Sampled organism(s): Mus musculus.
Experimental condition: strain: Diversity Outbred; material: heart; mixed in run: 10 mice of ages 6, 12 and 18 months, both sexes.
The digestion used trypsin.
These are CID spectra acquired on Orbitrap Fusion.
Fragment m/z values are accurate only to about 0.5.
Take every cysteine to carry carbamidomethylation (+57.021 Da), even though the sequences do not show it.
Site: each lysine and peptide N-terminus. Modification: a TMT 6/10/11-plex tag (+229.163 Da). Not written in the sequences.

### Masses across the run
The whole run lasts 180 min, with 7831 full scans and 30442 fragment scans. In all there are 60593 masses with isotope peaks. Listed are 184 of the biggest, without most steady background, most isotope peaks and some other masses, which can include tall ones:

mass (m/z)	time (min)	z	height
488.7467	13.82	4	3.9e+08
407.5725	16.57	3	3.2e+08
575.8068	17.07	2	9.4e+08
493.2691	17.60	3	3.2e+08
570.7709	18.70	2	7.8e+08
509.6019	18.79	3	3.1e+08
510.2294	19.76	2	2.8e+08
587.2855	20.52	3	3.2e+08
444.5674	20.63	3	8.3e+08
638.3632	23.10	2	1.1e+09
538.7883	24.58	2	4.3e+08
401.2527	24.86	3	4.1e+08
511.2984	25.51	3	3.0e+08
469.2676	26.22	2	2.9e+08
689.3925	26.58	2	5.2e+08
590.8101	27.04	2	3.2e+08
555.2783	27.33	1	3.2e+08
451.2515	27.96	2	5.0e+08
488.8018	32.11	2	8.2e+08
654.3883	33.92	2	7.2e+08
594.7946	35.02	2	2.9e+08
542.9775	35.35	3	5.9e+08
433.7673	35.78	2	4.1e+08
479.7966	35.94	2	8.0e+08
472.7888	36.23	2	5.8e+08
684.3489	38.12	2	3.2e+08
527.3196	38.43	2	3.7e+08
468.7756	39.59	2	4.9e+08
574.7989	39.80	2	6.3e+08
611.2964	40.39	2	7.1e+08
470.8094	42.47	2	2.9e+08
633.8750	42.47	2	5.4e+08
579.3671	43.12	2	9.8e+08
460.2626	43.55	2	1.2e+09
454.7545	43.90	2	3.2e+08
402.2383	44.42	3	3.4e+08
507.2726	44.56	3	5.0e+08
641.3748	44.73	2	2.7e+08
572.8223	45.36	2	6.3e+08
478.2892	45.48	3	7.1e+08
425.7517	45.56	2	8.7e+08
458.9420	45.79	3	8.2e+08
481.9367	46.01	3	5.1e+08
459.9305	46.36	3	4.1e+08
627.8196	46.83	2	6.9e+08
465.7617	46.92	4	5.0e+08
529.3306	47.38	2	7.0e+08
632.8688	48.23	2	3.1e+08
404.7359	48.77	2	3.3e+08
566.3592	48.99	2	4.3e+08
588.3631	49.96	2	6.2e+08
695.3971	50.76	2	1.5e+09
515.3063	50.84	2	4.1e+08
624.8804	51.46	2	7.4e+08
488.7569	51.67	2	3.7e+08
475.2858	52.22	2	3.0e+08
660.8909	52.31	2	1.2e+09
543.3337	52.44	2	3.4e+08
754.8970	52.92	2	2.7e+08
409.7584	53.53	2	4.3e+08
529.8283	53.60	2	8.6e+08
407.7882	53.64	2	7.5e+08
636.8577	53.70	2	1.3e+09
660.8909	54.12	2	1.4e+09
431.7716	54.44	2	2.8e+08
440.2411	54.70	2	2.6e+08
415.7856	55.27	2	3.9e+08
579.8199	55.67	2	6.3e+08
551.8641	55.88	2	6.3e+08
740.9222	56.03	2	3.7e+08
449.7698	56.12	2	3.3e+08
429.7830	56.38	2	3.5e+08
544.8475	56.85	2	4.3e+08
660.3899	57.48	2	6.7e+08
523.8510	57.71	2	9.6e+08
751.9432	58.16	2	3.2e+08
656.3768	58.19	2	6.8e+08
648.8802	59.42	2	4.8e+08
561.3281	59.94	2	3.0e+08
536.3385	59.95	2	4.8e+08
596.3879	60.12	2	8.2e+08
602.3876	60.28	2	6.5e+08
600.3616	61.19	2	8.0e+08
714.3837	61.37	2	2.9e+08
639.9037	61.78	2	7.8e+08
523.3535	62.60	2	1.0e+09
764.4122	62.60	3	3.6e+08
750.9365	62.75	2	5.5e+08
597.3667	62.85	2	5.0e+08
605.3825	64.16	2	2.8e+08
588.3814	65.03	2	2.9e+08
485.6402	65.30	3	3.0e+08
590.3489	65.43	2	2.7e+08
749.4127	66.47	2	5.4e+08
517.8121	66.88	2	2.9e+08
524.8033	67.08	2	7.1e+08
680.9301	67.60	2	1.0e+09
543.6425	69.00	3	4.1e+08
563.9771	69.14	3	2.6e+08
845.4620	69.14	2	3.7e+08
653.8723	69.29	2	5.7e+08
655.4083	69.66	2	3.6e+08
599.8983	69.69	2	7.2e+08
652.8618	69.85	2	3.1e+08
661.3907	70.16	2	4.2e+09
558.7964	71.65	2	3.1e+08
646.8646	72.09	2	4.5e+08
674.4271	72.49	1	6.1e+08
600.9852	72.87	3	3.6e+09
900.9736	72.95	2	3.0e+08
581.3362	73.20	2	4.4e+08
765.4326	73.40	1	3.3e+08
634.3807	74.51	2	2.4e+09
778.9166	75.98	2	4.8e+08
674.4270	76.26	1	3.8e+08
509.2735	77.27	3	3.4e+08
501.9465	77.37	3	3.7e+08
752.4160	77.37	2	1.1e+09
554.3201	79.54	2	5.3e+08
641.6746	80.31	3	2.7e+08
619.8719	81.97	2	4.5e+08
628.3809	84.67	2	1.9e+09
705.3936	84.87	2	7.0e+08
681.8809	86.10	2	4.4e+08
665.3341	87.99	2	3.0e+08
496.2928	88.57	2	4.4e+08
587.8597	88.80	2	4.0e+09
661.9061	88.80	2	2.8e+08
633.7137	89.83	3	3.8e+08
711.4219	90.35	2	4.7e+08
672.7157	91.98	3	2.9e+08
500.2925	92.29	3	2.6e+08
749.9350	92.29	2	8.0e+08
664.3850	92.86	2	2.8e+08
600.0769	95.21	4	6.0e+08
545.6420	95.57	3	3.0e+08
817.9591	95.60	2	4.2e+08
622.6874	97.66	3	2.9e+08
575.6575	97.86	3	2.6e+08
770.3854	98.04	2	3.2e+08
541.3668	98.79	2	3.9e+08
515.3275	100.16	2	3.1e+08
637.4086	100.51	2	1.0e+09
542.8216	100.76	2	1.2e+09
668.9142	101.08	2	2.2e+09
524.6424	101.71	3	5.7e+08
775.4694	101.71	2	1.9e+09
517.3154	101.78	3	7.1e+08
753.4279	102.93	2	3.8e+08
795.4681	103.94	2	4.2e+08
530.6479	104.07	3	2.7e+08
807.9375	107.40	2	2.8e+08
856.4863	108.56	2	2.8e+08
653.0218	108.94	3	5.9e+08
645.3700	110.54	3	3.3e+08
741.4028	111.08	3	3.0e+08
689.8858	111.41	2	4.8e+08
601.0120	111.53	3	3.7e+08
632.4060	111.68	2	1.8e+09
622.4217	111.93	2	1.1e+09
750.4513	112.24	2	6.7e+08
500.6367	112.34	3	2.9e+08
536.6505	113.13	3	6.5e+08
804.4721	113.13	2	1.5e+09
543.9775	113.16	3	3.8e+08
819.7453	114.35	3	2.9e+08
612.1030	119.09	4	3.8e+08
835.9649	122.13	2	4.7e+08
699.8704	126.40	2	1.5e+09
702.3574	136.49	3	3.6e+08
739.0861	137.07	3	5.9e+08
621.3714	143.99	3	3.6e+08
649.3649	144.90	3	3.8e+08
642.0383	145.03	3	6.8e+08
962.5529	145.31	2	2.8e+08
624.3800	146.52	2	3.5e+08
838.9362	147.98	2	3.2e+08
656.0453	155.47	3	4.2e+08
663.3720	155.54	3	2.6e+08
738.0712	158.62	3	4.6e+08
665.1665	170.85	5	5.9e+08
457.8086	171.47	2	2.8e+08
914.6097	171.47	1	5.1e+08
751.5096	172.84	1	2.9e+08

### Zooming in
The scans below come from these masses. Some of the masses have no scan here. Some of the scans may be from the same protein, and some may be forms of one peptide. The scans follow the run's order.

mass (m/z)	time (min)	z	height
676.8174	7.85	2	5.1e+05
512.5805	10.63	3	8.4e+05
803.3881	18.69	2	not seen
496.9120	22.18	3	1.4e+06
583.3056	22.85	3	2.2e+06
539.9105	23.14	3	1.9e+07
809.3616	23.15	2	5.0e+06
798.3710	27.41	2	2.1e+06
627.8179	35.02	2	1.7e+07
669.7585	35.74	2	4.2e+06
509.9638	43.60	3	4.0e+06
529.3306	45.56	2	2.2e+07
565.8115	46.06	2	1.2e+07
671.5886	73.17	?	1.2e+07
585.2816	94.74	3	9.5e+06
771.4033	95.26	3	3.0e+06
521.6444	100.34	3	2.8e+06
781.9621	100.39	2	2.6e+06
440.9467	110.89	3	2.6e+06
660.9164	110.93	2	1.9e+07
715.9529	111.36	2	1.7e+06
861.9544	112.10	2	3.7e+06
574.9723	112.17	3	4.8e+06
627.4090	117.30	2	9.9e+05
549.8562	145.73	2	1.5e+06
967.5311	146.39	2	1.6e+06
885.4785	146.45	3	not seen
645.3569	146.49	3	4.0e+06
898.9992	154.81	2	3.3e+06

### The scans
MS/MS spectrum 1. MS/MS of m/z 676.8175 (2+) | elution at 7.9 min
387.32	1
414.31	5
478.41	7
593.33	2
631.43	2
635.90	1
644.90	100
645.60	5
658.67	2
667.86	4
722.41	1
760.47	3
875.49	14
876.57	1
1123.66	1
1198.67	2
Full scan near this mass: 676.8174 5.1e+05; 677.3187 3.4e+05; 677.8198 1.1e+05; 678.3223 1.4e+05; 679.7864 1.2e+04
Proposed sequence: GQSEEDM[Oxidation]VGR, 85%
Peaks accounted for:
a2: 387.32
y4: 478.41
b4: 631.43
precursor-H2O^2: 667.86
b5: 760.47
b6: 875.49
b6 isotope: 876.57

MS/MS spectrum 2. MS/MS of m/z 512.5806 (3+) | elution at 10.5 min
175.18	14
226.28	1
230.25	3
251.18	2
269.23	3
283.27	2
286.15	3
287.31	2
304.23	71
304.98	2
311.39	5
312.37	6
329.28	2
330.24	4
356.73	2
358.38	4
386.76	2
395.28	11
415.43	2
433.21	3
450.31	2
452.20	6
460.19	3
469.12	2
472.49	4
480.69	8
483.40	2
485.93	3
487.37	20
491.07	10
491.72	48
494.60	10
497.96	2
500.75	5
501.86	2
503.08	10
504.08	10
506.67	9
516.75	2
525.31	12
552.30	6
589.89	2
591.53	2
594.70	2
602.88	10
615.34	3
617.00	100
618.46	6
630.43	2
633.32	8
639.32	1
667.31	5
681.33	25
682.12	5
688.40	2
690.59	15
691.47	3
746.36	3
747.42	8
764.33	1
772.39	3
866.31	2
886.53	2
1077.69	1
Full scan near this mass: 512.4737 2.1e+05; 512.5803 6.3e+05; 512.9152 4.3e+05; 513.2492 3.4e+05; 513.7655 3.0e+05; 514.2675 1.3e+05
Proposed sequence: QEMEREAEER, 99%
Peaks accounted for:
y1: 175.18
y2-H2O: 286.15
y2: 304.23
a1: 330.24
b1: 358.38
y6^2: 395.28
y3: 433.21
b5^2: 452.20
b2: 487.37
precursor-H2O^3: 506.67
y8^2: 525.31
b7^2: 552.30
y9^2: 589.89
y5-H2O: 615.34
b8^2: 617.00
b3: 618.46
y5: 633.32
b9^2: 681.33
b4: 747.42
y6-NH3: 772.39
b5-NH3: 886.53

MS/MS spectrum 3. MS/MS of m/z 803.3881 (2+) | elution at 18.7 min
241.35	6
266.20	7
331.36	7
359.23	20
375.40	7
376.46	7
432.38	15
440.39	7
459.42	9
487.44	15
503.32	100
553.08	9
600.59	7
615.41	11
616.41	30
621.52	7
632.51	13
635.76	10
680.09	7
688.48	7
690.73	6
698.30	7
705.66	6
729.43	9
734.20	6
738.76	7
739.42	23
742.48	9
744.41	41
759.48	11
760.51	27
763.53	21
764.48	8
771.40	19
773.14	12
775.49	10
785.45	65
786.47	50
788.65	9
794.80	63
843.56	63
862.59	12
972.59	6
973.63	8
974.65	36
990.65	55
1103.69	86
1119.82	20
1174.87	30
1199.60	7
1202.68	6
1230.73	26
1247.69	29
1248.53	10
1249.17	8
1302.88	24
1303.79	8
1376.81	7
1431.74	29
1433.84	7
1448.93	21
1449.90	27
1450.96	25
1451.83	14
Proposed sequence: EQEQVMEAQER, 99%
Peaks accounted for:
a1: 331.36
b1: 359.23
y3: 432.38
a2: 459.42
b2: 487.44
y4: 503.32
y5-NH3 or y10-H2O^2: 615.41
b3: 616.41
y5: 632.51
b4: 744.41
y6: 763.53
y6 isotope: 764.48
precursor-H2O^2: 794.80
b5: 843.56
y7: 862.59
y8-H2O: 972.59
y8-NH3: 973.63
b6: 974.65
y8: 990.65
b7: 1103.69
y9: 1119.82
b8: 1174.87
y10-NH3: 1230.73
y10: 1247.69
y10 isotope: 1248.53
b9: 1302.88
b9 isotope: 1303.79
b10: 1431.74

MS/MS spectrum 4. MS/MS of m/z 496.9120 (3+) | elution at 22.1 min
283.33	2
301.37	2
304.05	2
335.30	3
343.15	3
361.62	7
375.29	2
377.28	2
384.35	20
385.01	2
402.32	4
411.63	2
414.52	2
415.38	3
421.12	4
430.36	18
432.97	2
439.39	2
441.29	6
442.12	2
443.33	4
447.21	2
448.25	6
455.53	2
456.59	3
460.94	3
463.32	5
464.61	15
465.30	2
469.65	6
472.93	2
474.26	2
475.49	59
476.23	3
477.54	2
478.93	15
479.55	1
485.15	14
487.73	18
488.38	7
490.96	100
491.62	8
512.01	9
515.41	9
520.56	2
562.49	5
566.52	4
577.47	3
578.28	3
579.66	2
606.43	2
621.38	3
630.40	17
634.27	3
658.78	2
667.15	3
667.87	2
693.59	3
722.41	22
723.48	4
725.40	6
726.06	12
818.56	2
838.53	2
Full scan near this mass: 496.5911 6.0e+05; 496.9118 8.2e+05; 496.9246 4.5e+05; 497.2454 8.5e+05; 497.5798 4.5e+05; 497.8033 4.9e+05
Proposed sequence: TALN[Deamidated]HCNLCR, 99%
Peaks accounted for:
y2: 335.30
b2-H2O or b5^2: 384.35
b2: 402.32
y6^2: 430.36
y3: 448.25
b6^2: 464.61
y7^2: 487.73
precursor-H2O^3: 490.96
b3: 515.41
b4: 630.40
y5: 722.41
y5 isotope: 723.48

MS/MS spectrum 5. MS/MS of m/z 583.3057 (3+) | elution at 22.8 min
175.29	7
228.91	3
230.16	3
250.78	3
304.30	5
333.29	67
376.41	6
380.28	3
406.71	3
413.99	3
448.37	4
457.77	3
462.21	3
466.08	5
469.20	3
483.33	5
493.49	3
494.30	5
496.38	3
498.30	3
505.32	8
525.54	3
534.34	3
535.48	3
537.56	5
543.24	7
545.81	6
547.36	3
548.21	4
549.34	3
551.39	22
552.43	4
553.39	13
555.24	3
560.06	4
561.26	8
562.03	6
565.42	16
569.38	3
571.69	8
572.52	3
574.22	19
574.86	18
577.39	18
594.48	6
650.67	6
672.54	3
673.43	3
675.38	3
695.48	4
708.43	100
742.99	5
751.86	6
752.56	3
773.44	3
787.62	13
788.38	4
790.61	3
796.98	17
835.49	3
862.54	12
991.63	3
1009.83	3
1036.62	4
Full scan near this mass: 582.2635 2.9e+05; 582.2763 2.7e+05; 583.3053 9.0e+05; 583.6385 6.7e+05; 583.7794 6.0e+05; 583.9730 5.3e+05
Proposed sequence: NRVIGSGCNLDSAR, 99%
Peaks accounted for:
y1: 175.29
y3: 333.29
b8^2: 537.56
y5: 561.26
precursor-H2O^3: 577.39
b9^2: 594.48
y6: 675.38
b11^2: 708.43
b13^2: 787.62
y7: 835.49
y10: 1036.62

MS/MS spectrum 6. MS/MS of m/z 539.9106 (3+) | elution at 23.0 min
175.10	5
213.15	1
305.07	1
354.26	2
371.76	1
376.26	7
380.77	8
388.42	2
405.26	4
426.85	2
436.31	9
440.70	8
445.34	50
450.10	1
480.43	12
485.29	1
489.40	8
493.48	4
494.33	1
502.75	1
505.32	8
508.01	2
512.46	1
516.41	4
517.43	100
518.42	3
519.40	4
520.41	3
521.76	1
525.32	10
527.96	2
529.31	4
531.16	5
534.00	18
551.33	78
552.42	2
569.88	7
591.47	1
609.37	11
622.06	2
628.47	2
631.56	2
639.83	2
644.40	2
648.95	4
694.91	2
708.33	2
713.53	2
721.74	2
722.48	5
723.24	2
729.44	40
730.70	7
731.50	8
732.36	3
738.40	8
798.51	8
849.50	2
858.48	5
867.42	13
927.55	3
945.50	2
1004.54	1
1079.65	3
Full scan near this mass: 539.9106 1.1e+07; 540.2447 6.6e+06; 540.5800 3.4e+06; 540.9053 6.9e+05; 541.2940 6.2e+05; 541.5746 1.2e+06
Proposed sequence: TGEPDEEEGTFR with a sodium ion in place of a proton (+21.982 Da); the site is not settled, 90%
Peaks accounted for:
y1: 175.10
b2: 388.42
y3-H2O: 405.26
y7-H2O^2: 436.31
b6^2: 440.70
y7^2: 445.34
y4: 480.43
a3: 489.40
b7^2: 505.32
b3: 517.43
b3 isotope: 518.42
precursor-H2O^3: 534.00
y9^2: 551.33
b8^2: 569.88
y5: 609.37
b10-H2O^2: 639.83
b10^2: 648.95
b11-H2O^2: 713.53
b11^2: 722.48
b5: 729.44
y6: 738.40

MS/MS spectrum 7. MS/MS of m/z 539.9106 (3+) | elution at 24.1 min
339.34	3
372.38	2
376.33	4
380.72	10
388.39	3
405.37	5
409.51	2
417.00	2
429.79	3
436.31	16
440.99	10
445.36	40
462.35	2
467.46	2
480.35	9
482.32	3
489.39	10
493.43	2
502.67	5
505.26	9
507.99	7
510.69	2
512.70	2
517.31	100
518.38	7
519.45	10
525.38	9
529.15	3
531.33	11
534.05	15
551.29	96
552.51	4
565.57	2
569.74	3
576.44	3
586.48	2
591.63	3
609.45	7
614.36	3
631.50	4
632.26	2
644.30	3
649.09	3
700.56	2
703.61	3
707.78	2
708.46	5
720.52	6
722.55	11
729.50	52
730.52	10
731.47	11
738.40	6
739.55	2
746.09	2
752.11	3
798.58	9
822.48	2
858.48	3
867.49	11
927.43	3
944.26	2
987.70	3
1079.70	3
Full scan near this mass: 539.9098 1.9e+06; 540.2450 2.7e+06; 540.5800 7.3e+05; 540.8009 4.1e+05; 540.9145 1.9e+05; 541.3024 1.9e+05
Same precursor as scan 6. A modification may sit on another residue here, which would move the fragments between the two sites. Recurring here: that scan's b3, b5, b7^2, b11^2, y4, y5, y7^2 and y9^2.
Proposed sequence: TGEPDEEEGTFR, carrying a sodium ion in place of a proton (+21.982 Da) at an undetermined site, 90%
Peaks accounted for:
y6^2: 380.72
b2: 388.39
y7-H2O^2: 436.31
y7^2: 445.36
y4-H2O: 462.35
y4: 480.35
a3: 489.39
b7^2: 505.26
b3: 517.31
b3 isotope: 518.38
precursor-H2O^3: 534.05
y9^2: 551.29
y5: 609.45
b4: 614.36
b11^2: 722.55
b5: 729.50
b5 isotope: 730.52
b6: 858.48

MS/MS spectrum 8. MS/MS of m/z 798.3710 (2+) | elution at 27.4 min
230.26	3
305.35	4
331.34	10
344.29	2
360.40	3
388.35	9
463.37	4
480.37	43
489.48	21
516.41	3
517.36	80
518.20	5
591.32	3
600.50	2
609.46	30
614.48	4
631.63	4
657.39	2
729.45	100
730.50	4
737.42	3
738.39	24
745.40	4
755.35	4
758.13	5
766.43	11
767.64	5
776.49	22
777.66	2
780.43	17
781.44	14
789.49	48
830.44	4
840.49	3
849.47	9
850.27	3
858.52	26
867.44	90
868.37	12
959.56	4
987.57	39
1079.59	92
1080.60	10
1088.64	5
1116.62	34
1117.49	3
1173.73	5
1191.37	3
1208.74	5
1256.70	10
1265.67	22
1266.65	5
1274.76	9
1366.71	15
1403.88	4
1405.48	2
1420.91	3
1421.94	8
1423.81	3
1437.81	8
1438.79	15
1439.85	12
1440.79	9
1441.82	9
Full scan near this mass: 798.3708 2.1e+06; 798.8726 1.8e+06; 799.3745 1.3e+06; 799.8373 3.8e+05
Relative to scan 6, this peptide measures about 21.98 Da lighter. Shared peaks include scan 6's b2, b3, b5, y4, y5 and y6.
Proposed sequence: TGEPDEEEGTFR, 99%
Peaks accounted for:
y2-NH3: 305.35
b1: 331.34
a2: 360.40
b2: 388.35
y4-NH3: 463.37
y4: 480.37
a3: 489.48
b3: 517.36
b3 isotope: 518.20
y5-H2O: 591.32
y5: 609.46
b4: 614.48
b5: 729.45
b5 isotope: 730.50
y6: 738.39
precursor-H2O^2: 789.49
a6: 830.44
b6-H2O: 840.49
y7-H2O: 849.47
b6: 858.52
y7: 867.44
y7 isotope: 868.37
a7: 959.56
b7: 987.57
y9: 1079.59
y9 isotope: 1080.60
a8: 1088.64
b8: 1116.62
b8 isotope: 1117.49
b9: 1173.73
y10: 1208.74
b10-H2O: 1256.70
y11: 1265.67
y11 isotope: 1266.65
b10: 1274.76
b11-H2O: 1403.88

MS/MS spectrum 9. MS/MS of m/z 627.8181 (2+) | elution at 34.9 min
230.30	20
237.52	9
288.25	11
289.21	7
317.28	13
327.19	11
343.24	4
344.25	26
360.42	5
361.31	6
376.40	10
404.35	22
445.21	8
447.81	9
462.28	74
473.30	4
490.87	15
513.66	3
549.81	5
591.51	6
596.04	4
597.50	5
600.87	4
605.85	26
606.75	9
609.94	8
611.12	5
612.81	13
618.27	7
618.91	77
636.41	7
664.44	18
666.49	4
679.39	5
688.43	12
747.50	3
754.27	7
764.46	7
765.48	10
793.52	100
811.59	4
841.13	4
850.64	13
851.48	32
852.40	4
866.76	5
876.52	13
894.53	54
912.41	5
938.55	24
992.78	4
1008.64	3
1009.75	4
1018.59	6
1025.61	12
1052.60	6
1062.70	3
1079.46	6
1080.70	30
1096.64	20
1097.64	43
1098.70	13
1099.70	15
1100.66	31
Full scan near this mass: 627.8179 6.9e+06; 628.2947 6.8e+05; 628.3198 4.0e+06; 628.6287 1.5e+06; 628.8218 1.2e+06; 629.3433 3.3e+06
Proposed sequence: SSPYETWR, 99%
Peaks accounted for:
b1: 317.28
y2-H2O: 343.24
y2-NH3: 344.25
y2: 361.31
a2: 376.40
b2: 404.35
y3-NH3: 445.21
y3: 462.28
a3: 473.30
y4: 591.51
precursor-H2O^2: 618.91
a4: 636.41
b4: 664.44
a5: 765.48
b5: 793.52
y6: 851.48
y6 isotope: 852.40
b6-H2O: 876.52
b6: 894.53
y7: 938.55
a7: 1052.60
b7-H2O: 1062.70
b7: 1080.70

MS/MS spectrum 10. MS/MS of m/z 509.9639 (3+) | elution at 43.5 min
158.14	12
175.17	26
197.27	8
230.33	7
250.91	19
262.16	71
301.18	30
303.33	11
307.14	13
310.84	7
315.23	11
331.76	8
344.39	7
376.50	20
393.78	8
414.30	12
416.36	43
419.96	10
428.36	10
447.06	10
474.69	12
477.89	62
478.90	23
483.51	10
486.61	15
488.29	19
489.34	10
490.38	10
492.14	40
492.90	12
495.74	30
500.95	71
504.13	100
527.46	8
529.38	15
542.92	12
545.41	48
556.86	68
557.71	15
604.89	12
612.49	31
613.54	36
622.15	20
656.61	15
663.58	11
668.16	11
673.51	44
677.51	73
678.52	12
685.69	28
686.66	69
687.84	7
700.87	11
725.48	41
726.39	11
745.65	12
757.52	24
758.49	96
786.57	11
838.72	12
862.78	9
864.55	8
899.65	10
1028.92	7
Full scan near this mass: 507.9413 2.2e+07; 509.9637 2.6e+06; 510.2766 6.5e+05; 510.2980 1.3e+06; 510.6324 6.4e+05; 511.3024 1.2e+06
Proposed sequence: NREILQEIQR, 99%
Peaks accounted for:
y1-NH3: 158.14
y1: 175.17
b2^2: 250.91
y2: 303.33
b3^2: 315.23
b1: 344.39
y6^2: 393.78
y3: 416.36
b5^2: 428.36
b6-H2O^2 or b2-NH3: 483.51
b6^2: 492.14
precursor-H2O^3: 504.13
y4-H2O: 527.46
y4: 545.41
b7^2: 556.86
b8^2: 613.54
y5: 673.51
b9^2: 677.51
b4-NH3: 725.48
b4-NH3 isotope: 726.39
y6: 786.57
y7: 899.65

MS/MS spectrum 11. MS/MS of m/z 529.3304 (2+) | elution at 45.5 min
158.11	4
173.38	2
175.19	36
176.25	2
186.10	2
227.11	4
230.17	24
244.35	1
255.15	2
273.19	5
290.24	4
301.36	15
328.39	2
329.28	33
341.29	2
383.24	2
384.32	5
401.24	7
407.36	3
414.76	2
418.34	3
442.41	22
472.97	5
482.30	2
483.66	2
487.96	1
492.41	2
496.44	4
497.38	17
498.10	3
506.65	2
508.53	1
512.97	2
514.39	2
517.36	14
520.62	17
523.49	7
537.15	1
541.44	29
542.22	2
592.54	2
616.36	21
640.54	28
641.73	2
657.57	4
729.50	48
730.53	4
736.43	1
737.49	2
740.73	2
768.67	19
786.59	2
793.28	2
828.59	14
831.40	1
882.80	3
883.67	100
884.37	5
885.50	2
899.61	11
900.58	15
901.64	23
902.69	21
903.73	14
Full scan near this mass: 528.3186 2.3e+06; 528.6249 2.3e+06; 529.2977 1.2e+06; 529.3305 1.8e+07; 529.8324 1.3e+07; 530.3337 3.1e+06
Proposed sequence: VLVVQDR, 99%
Peaks accounted for:
y1-NH3: 158.11
y1: 175.19
y2-NH3: 273.19
y2: 290.24
a1: 301.36
b1: 329.28
y3-NH3: 401.24
y3: 418.34
b2: 442.41
y4: 517.36
precursor-H2O^2: 520.62
b3-H2O: 523.49
b3: 541.44
y5: 616.36
b4: 640.54
b4 isotope: 641.73
y6: 729.50
y6 isotope: 730.53
b5: 768.67
b6: 883.67

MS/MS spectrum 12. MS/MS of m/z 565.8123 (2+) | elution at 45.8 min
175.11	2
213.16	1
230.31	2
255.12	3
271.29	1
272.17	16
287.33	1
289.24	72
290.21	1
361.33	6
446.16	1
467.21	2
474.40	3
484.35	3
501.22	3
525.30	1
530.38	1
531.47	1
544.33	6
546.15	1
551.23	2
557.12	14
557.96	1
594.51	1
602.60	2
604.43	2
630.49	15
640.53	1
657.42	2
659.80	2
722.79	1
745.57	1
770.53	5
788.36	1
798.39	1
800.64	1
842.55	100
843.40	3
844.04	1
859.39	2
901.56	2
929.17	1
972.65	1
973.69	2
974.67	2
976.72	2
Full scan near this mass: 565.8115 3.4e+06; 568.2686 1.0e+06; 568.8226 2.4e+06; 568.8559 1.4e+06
Proposed sequence: MLGVPDNR, 99%
Peaks accounted for:
y2-NH3: 272.17
y2: 289.24
b1: 361.33
b2: 474.40
y4-NH3: 484.35
y4: 501.22
precursor-H2O^2: 557.12
b4: 630.49
y6: 657.42
y7: 770.53
b6: 842.55
b6 isotope: 843.40

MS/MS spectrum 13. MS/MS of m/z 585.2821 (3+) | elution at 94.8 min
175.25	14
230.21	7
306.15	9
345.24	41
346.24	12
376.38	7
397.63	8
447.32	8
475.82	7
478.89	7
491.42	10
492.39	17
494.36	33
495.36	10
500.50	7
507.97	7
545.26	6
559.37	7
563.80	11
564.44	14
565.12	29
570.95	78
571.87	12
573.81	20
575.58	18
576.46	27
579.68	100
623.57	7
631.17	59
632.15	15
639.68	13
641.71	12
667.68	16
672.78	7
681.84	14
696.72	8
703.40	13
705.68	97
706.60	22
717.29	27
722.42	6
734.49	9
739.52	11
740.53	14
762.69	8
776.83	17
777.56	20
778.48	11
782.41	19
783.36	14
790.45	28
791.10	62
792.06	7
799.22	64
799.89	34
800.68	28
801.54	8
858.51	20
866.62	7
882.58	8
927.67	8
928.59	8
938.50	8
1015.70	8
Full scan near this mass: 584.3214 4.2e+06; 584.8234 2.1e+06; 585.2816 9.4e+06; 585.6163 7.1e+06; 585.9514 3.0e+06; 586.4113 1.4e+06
Proposed sequence: DFFTAGSPGETAFR and a sodium ion in place of a proton (+21.982 Da), position not fixed by the fragments, 90%
Peaks accounted for:
y1: 175.25
b1: 345.24
b2: 492.39
y4: 494.36
y4 isotope: 495.36
y10^2: 507.97
precursor-H2O^3: 579.68
b10^2: 631.17
y13^2: 705.68
b4-H2O: 722.42
b4: 740.53
b13^2: 790.45

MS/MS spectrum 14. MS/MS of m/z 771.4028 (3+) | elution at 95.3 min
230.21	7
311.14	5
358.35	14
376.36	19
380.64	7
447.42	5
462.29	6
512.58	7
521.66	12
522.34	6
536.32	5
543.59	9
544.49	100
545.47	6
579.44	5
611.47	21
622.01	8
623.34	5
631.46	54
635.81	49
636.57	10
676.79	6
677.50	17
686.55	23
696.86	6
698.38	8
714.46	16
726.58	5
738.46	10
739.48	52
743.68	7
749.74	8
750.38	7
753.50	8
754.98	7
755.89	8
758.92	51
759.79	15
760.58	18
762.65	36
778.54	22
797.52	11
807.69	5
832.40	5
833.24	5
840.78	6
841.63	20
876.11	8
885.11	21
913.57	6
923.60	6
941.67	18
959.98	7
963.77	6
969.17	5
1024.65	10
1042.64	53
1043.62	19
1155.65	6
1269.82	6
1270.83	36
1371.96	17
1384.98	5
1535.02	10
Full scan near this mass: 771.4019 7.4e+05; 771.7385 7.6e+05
Proposed sequence: GAPGVSVDMNITYM[Oxidation]SPAK, 99%
Peaks accounted for:
b2: 358.35
y1: 376.36
y2: 447.42
y3: 544.49
y3 isotope: 545.47
b10^2: 579.44
b5: 611.47
y4: 631.46
b11^2 or y9^2: 635.81
b12-H2O^2: 677.50
b12^2: 686.55
b6: 698.38
y5-H2O: 760.58
y5: 778.54
b7: 797.52
b14-H2O^2: 832.40
b14^2: 841.63
b15-H2O^2: 876.11
b15^2: 885.11
y6-H2O: 923.60
y6: 941.67
b17-H2O^2: 959.98
y7-H2O: 1024.65
y7: 1042.64
y8: 1155.65
y9: 1269.82
b11: 1270.83
b12: 1371.96
b13: 1535.02

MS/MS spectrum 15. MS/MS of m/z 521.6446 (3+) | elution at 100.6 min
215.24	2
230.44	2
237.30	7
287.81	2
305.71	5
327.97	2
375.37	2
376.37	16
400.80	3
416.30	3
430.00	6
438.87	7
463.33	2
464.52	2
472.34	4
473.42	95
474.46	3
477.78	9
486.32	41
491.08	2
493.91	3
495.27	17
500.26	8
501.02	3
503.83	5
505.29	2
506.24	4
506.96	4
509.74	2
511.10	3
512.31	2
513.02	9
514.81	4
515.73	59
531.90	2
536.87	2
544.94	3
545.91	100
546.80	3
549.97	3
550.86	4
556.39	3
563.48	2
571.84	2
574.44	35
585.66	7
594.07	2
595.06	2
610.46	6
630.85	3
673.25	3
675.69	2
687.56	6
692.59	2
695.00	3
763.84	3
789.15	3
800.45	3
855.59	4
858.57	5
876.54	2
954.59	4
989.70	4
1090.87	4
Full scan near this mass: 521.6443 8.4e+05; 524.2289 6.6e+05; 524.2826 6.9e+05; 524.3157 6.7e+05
Proposed sequence: DALM[Oxidation]ISLTPK, 99%
Peaks accounted for:
y2^2: 237.30
y3^2: 287.81
y1: 376.37
b2: 416.30
b6^2: 438.87
y2: 473.42
y2 isotope: 474.46
b7-H2O^2: 486.32
b7^2: 495.27
precursor-H2O^3: 515.73
b8^2: 545.91
y3: 574.44
y4: 687.56
b6-H2O: 858.57
b6: 876.54
b7: 989.70

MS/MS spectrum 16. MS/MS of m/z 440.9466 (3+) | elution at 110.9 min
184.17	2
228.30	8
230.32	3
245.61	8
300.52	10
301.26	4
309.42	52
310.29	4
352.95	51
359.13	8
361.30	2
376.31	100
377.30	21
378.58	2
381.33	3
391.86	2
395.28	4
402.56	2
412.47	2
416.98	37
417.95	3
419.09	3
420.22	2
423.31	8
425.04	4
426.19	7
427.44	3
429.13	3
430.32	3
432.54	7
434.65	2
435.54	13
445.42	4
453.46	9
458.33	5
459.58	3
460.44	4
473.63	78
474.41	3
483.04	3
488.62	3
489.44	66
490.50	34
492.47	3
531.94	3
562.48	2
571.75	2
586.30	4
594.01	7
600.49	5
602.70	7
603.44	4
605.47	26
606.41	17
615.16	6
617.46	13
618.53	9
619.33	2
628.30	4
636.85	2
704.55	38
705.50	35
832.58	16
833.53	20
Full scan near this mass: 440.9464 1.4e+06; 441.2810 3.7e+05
Proposed sequence: DFLVQIK, 98%
Peaks accounted for:
y3^2: 309.42
b4^2: 352.95
y4^2: 359.13
y1: 376.31
y1 isotope: 377.30
b5^2: 416.98
b6^2: 473.63
y2: 489.44
b2: 492.47
y3-NH3: 600.49
b3: 605.47
y3: 617.46
b4: 704.55
b5: 832.58

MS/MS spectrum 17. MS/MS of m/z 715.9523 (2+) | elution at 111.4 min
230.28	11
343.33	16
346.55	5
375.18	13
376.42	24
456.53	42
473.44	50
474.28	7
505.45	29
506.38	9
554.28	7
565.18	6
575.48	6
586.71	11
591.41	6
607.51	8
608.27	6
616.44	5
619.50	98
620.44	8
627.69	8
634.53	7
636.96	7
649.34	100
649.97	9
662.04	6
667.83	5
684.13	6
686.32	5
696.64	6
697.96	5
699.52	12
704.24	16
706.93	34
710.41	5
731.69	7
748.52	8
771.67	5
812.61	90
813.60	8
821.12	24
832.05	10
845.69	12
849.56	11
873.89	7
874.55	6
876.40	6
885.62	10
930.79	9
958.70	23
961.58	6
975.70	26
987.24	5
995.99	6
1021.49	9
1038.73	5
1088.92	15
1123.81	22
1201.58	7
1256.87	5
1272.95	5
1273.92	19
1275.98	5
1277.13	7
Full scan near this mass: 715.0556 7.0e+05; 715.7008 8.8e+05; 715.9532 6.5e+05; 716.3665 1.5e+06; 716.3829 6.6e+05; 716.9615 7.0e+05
Proposed sequence: ILYPEIPK, 99%
Peaks accounted for:
b1: 343.33
y1: 376.42
b2: 456.53
y2: 473.44
y2 isotope: 474.28
y3: 586.71
b3: 619.50
b3 isotope: 620.44
precursor-H2O^2: 706.93
y5: 812.61
y5 isotope: 813.60
b5: 845.69
b6: 958.70
y6: 975.70
b7-NH3: 1038.73
y7: 1088.92

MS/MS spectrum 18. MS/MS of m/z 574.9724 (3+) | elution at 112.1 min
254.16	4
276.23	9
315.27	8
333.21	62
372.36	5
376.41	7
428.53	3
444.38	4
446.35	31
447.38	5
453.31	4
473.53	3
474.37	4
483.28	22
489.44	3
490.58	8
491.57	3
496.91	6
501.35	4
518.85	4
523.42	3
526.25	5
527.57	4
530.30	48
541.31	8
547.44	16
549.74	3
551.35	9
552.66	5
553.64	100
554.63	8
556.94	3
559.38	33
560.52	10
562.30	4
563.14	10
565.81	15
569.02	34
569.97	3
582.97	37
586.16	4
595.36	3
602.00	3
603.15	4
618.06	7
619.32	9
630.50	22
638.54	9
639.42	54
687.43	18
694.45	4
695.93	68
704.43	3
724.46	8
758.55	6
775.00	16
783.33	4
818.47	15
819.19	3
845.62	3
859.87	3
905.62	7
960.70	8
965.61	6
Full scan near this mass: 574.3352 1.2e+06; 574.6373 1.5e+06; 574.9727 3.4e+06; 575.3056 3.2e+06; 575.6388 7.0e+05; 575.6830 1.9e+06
Proposed sequence: ISADAMM[Oxidation]QALLGTR, 99%
Peaks accounted for:
y2: 276.23
a1 or y3-H2O: 315.27
y3: 333.21
y4: 446.35
y4 isotope: 447.38
y8^2: 453.31
b7^2 or b3-H2O: 483.28
b3: 501.35
y9^2: 518.85
y5-H2O: 541.31
b8^2: 547.44
y5: 559.38
y5 isotope: 560.52
precursor-H2O^3: 569.02
b9^2: 582.97
y6: 630.50
y12-H2O^2: 638.54
b10^2: 639.42
b5: 687.43
b11^2: 695.93
b12^2: 724.46
y7: 758.55
b13^2: 775.00
b6: 818.47
y8: 905.62
b7: 965.61

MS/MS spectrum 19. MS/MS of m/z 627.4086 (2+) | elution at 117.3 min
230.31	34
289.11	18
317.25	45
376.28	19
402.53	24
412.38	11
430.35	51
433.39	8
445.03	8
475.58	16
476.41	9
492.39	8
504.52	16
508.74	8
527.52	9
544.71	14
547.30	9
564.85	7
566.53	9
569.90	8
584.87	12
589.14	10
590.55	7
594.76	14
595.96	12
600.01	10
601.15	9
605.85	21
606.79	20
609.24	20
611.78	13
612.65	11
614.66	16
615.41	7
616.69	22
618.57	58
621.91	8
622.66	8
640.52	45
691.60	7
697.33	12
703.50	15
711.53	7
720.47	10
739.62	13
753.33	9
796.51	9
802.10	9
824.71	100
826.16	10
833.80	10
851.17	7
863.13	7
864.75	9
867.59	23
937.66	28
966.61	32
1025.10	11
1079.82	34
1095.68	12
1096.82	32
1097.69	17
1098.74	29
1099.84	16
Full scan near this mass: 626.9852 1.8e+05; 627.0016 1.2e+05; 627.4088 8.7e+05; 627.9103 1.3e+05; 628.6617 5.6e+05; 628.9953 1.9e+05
Proposed sequence: SIPIVQVLR, 99%
Peaks accounted for:
b1: 317.25
b2-H2O: 412.38
b2: 430.35
b3: 527.52
precursor-H2O^2: 618.57
b4: 640.52
a5: 711.53
b5: 739.62
y7: 824.71
b6: 867.59
y8: 937.66
b7: 966.61
b8: 1079.82

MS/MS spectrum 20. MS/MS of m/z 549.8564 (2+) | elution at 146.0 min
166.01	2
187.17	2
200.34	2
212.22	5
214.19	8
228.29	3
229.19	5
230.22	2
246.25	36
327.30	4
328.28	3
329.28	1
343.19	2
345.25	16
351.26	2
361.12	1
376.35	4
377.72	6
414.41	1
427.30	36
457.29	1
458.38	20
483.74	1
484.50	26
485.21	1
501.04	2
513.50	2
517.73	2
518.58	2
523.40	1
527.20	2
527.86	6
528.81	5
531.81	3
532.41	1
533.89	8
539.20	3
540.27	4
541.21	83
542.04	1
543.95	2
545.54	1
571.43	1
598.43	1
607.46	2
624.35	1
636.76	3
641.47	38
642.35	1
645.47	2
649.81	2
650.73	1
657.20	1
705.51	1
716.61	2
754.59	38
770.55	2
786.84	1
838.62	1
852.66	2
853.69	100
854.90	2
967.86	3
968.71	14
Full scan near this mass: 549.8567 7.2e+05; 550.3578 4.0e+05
Proposed sequence: VQAILVNI, 99%
Peaks accounted for:
y2-H2O: 228.29
y2-NH3: 229.19
y2: 246.25
y3-H2O: 327.30
y3: 345.25
y4: 458.38
precursor-H2O^2: 541.21
b4: 641.47
b4 isotope: 642.35
b5: 754.59
b6: 853.69

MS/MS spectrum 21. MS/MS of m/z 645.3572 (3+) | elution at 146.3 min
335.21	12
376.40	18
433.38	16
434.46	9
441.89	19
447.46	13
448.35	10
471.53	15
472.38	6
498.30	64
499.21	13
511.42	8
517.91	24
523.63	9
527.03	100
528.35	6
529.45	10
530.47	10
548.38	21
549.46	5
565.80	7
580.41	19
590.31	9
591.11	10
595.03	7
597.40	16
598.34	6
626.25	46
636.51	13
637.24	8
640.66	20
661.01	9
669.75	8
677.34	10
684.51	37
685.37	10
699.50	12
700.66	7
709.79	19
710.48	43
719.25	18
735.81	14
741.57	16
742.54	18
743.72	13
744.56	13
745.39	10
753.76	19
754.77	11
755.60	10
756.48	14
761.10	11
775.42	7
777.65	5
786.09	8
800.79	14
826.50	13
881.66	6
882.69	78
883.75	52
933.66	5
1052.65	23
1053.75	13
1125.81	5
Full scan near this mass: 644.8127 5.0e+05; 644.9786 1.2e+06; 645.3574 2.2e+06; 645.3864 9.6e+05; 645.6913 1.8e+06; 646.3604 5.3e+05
Proposed sequence: LLIALEPEAASVYCR, 99%
Peaks accounted for:
y2: 335.21
y3: 498.30
y3 isotope: 499.21
y9^2: 527.03
y4-NH3: 580.41
y4: 597.40
y4 isotope: 598.34
b10^2: 626.25
b4: 640.66
b11^2: 669.75
y5: 684.51
y5 isotope: 685.37
b12^2: 719.25
b5: 753.76
b5 isotope: 754.77
b13^2: 800.79
y7: 826.50
b6: 882.69
b6 isotope: 883.75
y9: 1052.65
y9 isotope: 1053.75

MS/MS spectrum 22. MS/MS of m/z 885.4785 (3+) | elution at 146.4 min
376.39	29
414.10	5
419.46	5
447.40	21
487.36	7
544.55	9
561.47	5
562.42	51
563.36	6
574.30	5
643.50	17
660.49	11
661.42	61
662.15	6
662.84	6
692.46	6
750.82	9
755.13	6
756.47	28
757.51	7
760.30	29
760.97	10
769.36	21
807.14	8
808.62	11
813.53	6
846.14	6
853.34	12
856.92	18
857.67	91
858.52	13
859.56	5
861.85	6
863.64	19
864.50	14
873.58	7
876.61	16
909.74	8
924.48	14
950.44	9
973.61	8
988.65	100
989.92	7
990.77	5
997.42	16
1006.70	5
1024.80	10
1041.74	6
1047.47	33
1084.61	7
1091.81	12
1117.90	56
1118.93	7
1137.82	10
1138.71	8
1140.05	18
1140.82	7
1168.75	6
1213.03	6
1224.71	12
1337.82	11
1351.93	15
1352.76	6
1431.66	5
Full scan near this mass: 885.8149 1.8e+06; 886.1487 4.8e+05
Proposed sequence: VSQVLTPYPSESLDTFVDAK, 99%
Peaks accounted for:
y1: 376.39
y2: 447.40
y3: 562.42
y3 isotope: 563.36
b4: 643.50
y4: 661.42
b5: 756.47
b5 isotope: 757.51
y12^2: 769.36
b13-H2O^2: 807.14
y5: 808.62
b6: 857.67
b6 isotope: 858.52
b14^2: 873.58
y6: 909.74
b15^2: 924.48
y15^2: 950.44
b16-H2O^2: 988.65
y7: 1024.80
b17^2: 1047.47
b8: 1117.90
b8 isotope: 1118.93
y8: 1137.82
y8 isotope: 1138.71
b19^2: 1140.05
y9: 1224.71

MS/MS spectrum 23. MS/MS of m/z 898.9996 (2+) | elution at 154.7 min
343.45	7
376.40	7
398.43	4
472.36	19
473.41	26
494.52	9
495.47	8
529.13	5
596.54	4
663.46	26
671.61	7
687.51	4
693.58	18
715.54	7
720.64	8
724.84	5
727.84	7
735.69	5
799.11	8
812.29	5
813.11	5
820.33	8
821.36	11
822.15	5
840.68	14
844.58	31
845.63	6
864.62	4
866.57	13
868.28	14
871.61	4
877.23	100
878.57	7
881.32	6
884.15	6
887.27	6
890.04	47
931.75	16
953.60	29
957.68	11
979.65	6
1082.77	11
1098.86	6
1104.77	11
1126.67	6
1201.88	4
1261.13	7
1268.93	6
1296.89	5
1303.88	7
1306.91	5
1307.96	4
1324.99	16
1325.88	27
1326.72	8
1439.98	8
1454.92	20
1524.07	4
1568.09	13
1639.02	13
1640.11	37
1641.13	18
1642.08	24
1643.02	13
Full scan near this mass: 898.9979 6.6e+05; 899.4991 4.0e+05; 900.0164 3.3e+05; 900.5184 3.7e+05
Proposed sequence: no peptide assigned

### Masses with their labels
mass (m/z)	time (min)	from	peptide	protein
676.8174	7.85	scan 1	GQSEEDM[Oxidation]VGR	Xdh
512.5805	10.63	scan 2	QEMEREAEER	Tnni3
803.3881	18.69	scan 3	EQEQVMEAQER	Gbp3
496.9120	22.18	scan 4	TALN[Deamidated]HCNLCR	Opa1
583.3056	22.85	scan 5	NRVIGSGCNLDSAR	Ldha
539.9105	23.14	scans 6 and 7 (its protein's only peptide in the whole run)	TGEPDEEEGTFR with a sodium ion in place of a proton (+21.982 Da) (unlocalised)	Fxyd1 (rests on one peptide)
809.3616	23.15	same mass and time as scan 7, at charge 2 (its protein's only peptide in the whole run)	TGEPDEEEGTFR, carrying a sodium ion in place of a proton (+21.982 Da) at an undetermined site	Fxyd1 (rests on one peptide)
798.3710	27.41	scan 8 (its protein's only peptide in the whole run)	TGEPDEEEGTFR	Fxyd1 (rests on one peptide)
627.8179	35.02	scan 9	SSPYETWR	Ttn (or a close relative)
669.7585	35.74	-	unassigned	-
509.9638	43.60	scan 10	NREILQEIQR	Dtna (or a close relative)
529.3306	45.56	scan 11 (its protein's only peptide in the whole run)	VLVVQDR	Nudt6 (rests on one peptide)
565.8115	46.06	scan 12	MLGVPDNR	Xdh
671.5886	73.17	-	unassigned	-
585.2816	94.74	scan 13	DFFTAGSPGETAFR and a sodium ion in place of a proton (+21.982 Da), position not fixed by the fragments	Opa1
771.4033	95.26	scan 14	GAPGVSVDMNITYM[Oxidation]SPAK	Acot13
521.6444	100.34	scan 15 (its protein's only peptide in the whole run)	DALM[Oxidation]ISLTPK	Ig gamma-3 chain C region (P03987) (rests on one peptide)
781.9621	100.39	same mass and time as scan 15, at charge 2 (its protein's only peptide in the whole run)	DALM[Oxidation]ISLTPK	Ig gamma-3 chain C region (P03987) (rests on one peptide)
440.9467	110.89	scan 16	DFLVQIK	Xpo1
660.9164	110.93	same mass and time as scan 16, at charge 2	DFLVQIK	Xpo1
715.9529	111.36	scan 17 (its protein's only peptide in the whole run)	ILYPEIPK	Pnkp (rests on one peptide)
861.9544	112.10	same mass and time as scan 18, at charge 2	ISADAMM[Oxidation]QALLGTR	Tnni3
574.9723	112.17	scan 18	ISADAMM[Oxidation]QALLGTR	Tnni3
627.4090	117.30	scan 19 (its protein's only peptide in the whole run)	SIPIVQVLR	Pcsk6 (rests on one peptide)
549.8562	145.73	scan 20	VQAILVNI	Sucla2
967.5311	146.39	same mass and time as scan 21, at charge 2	LLIALEPEAASVYCR	Hspa12b
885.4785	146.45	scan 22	VSQVLTPYPSESLDTFVDAK	Ttn
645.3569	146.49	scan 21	LLIALEPEAASVYCR	Hspa12b
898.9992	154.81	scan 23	unassigned	-

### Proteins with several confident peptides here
- Scans 1 and 12: 2 peptides of Xanthine dehydrogenase/oxidase (Xdh, Q00519). These scans cover residues 569-578 and 782-789 of its 1335 residues.
- Scans 2 and 18: 2 peptides of Troponin I, cardiac muscle (Tnni3, P48787). These scans cover residues 60-69 and 150-163 of its 211 residues.
- Scans 4 and 13: 2 peptides of Dynamin-like GTPase OPA1, mitochondrial (Opa1, P58281). These scans cover residues 181-194 and 848-857 of its 960 residues.
- Scans 9 and 22: 2 peptides of Isoform 3 of Titin (Ttn, A2ASS6-3). These scans cover residues 3831-3850 and 5060-5067 of its 5508 residues. 1 of the peptides could also come from a close relative.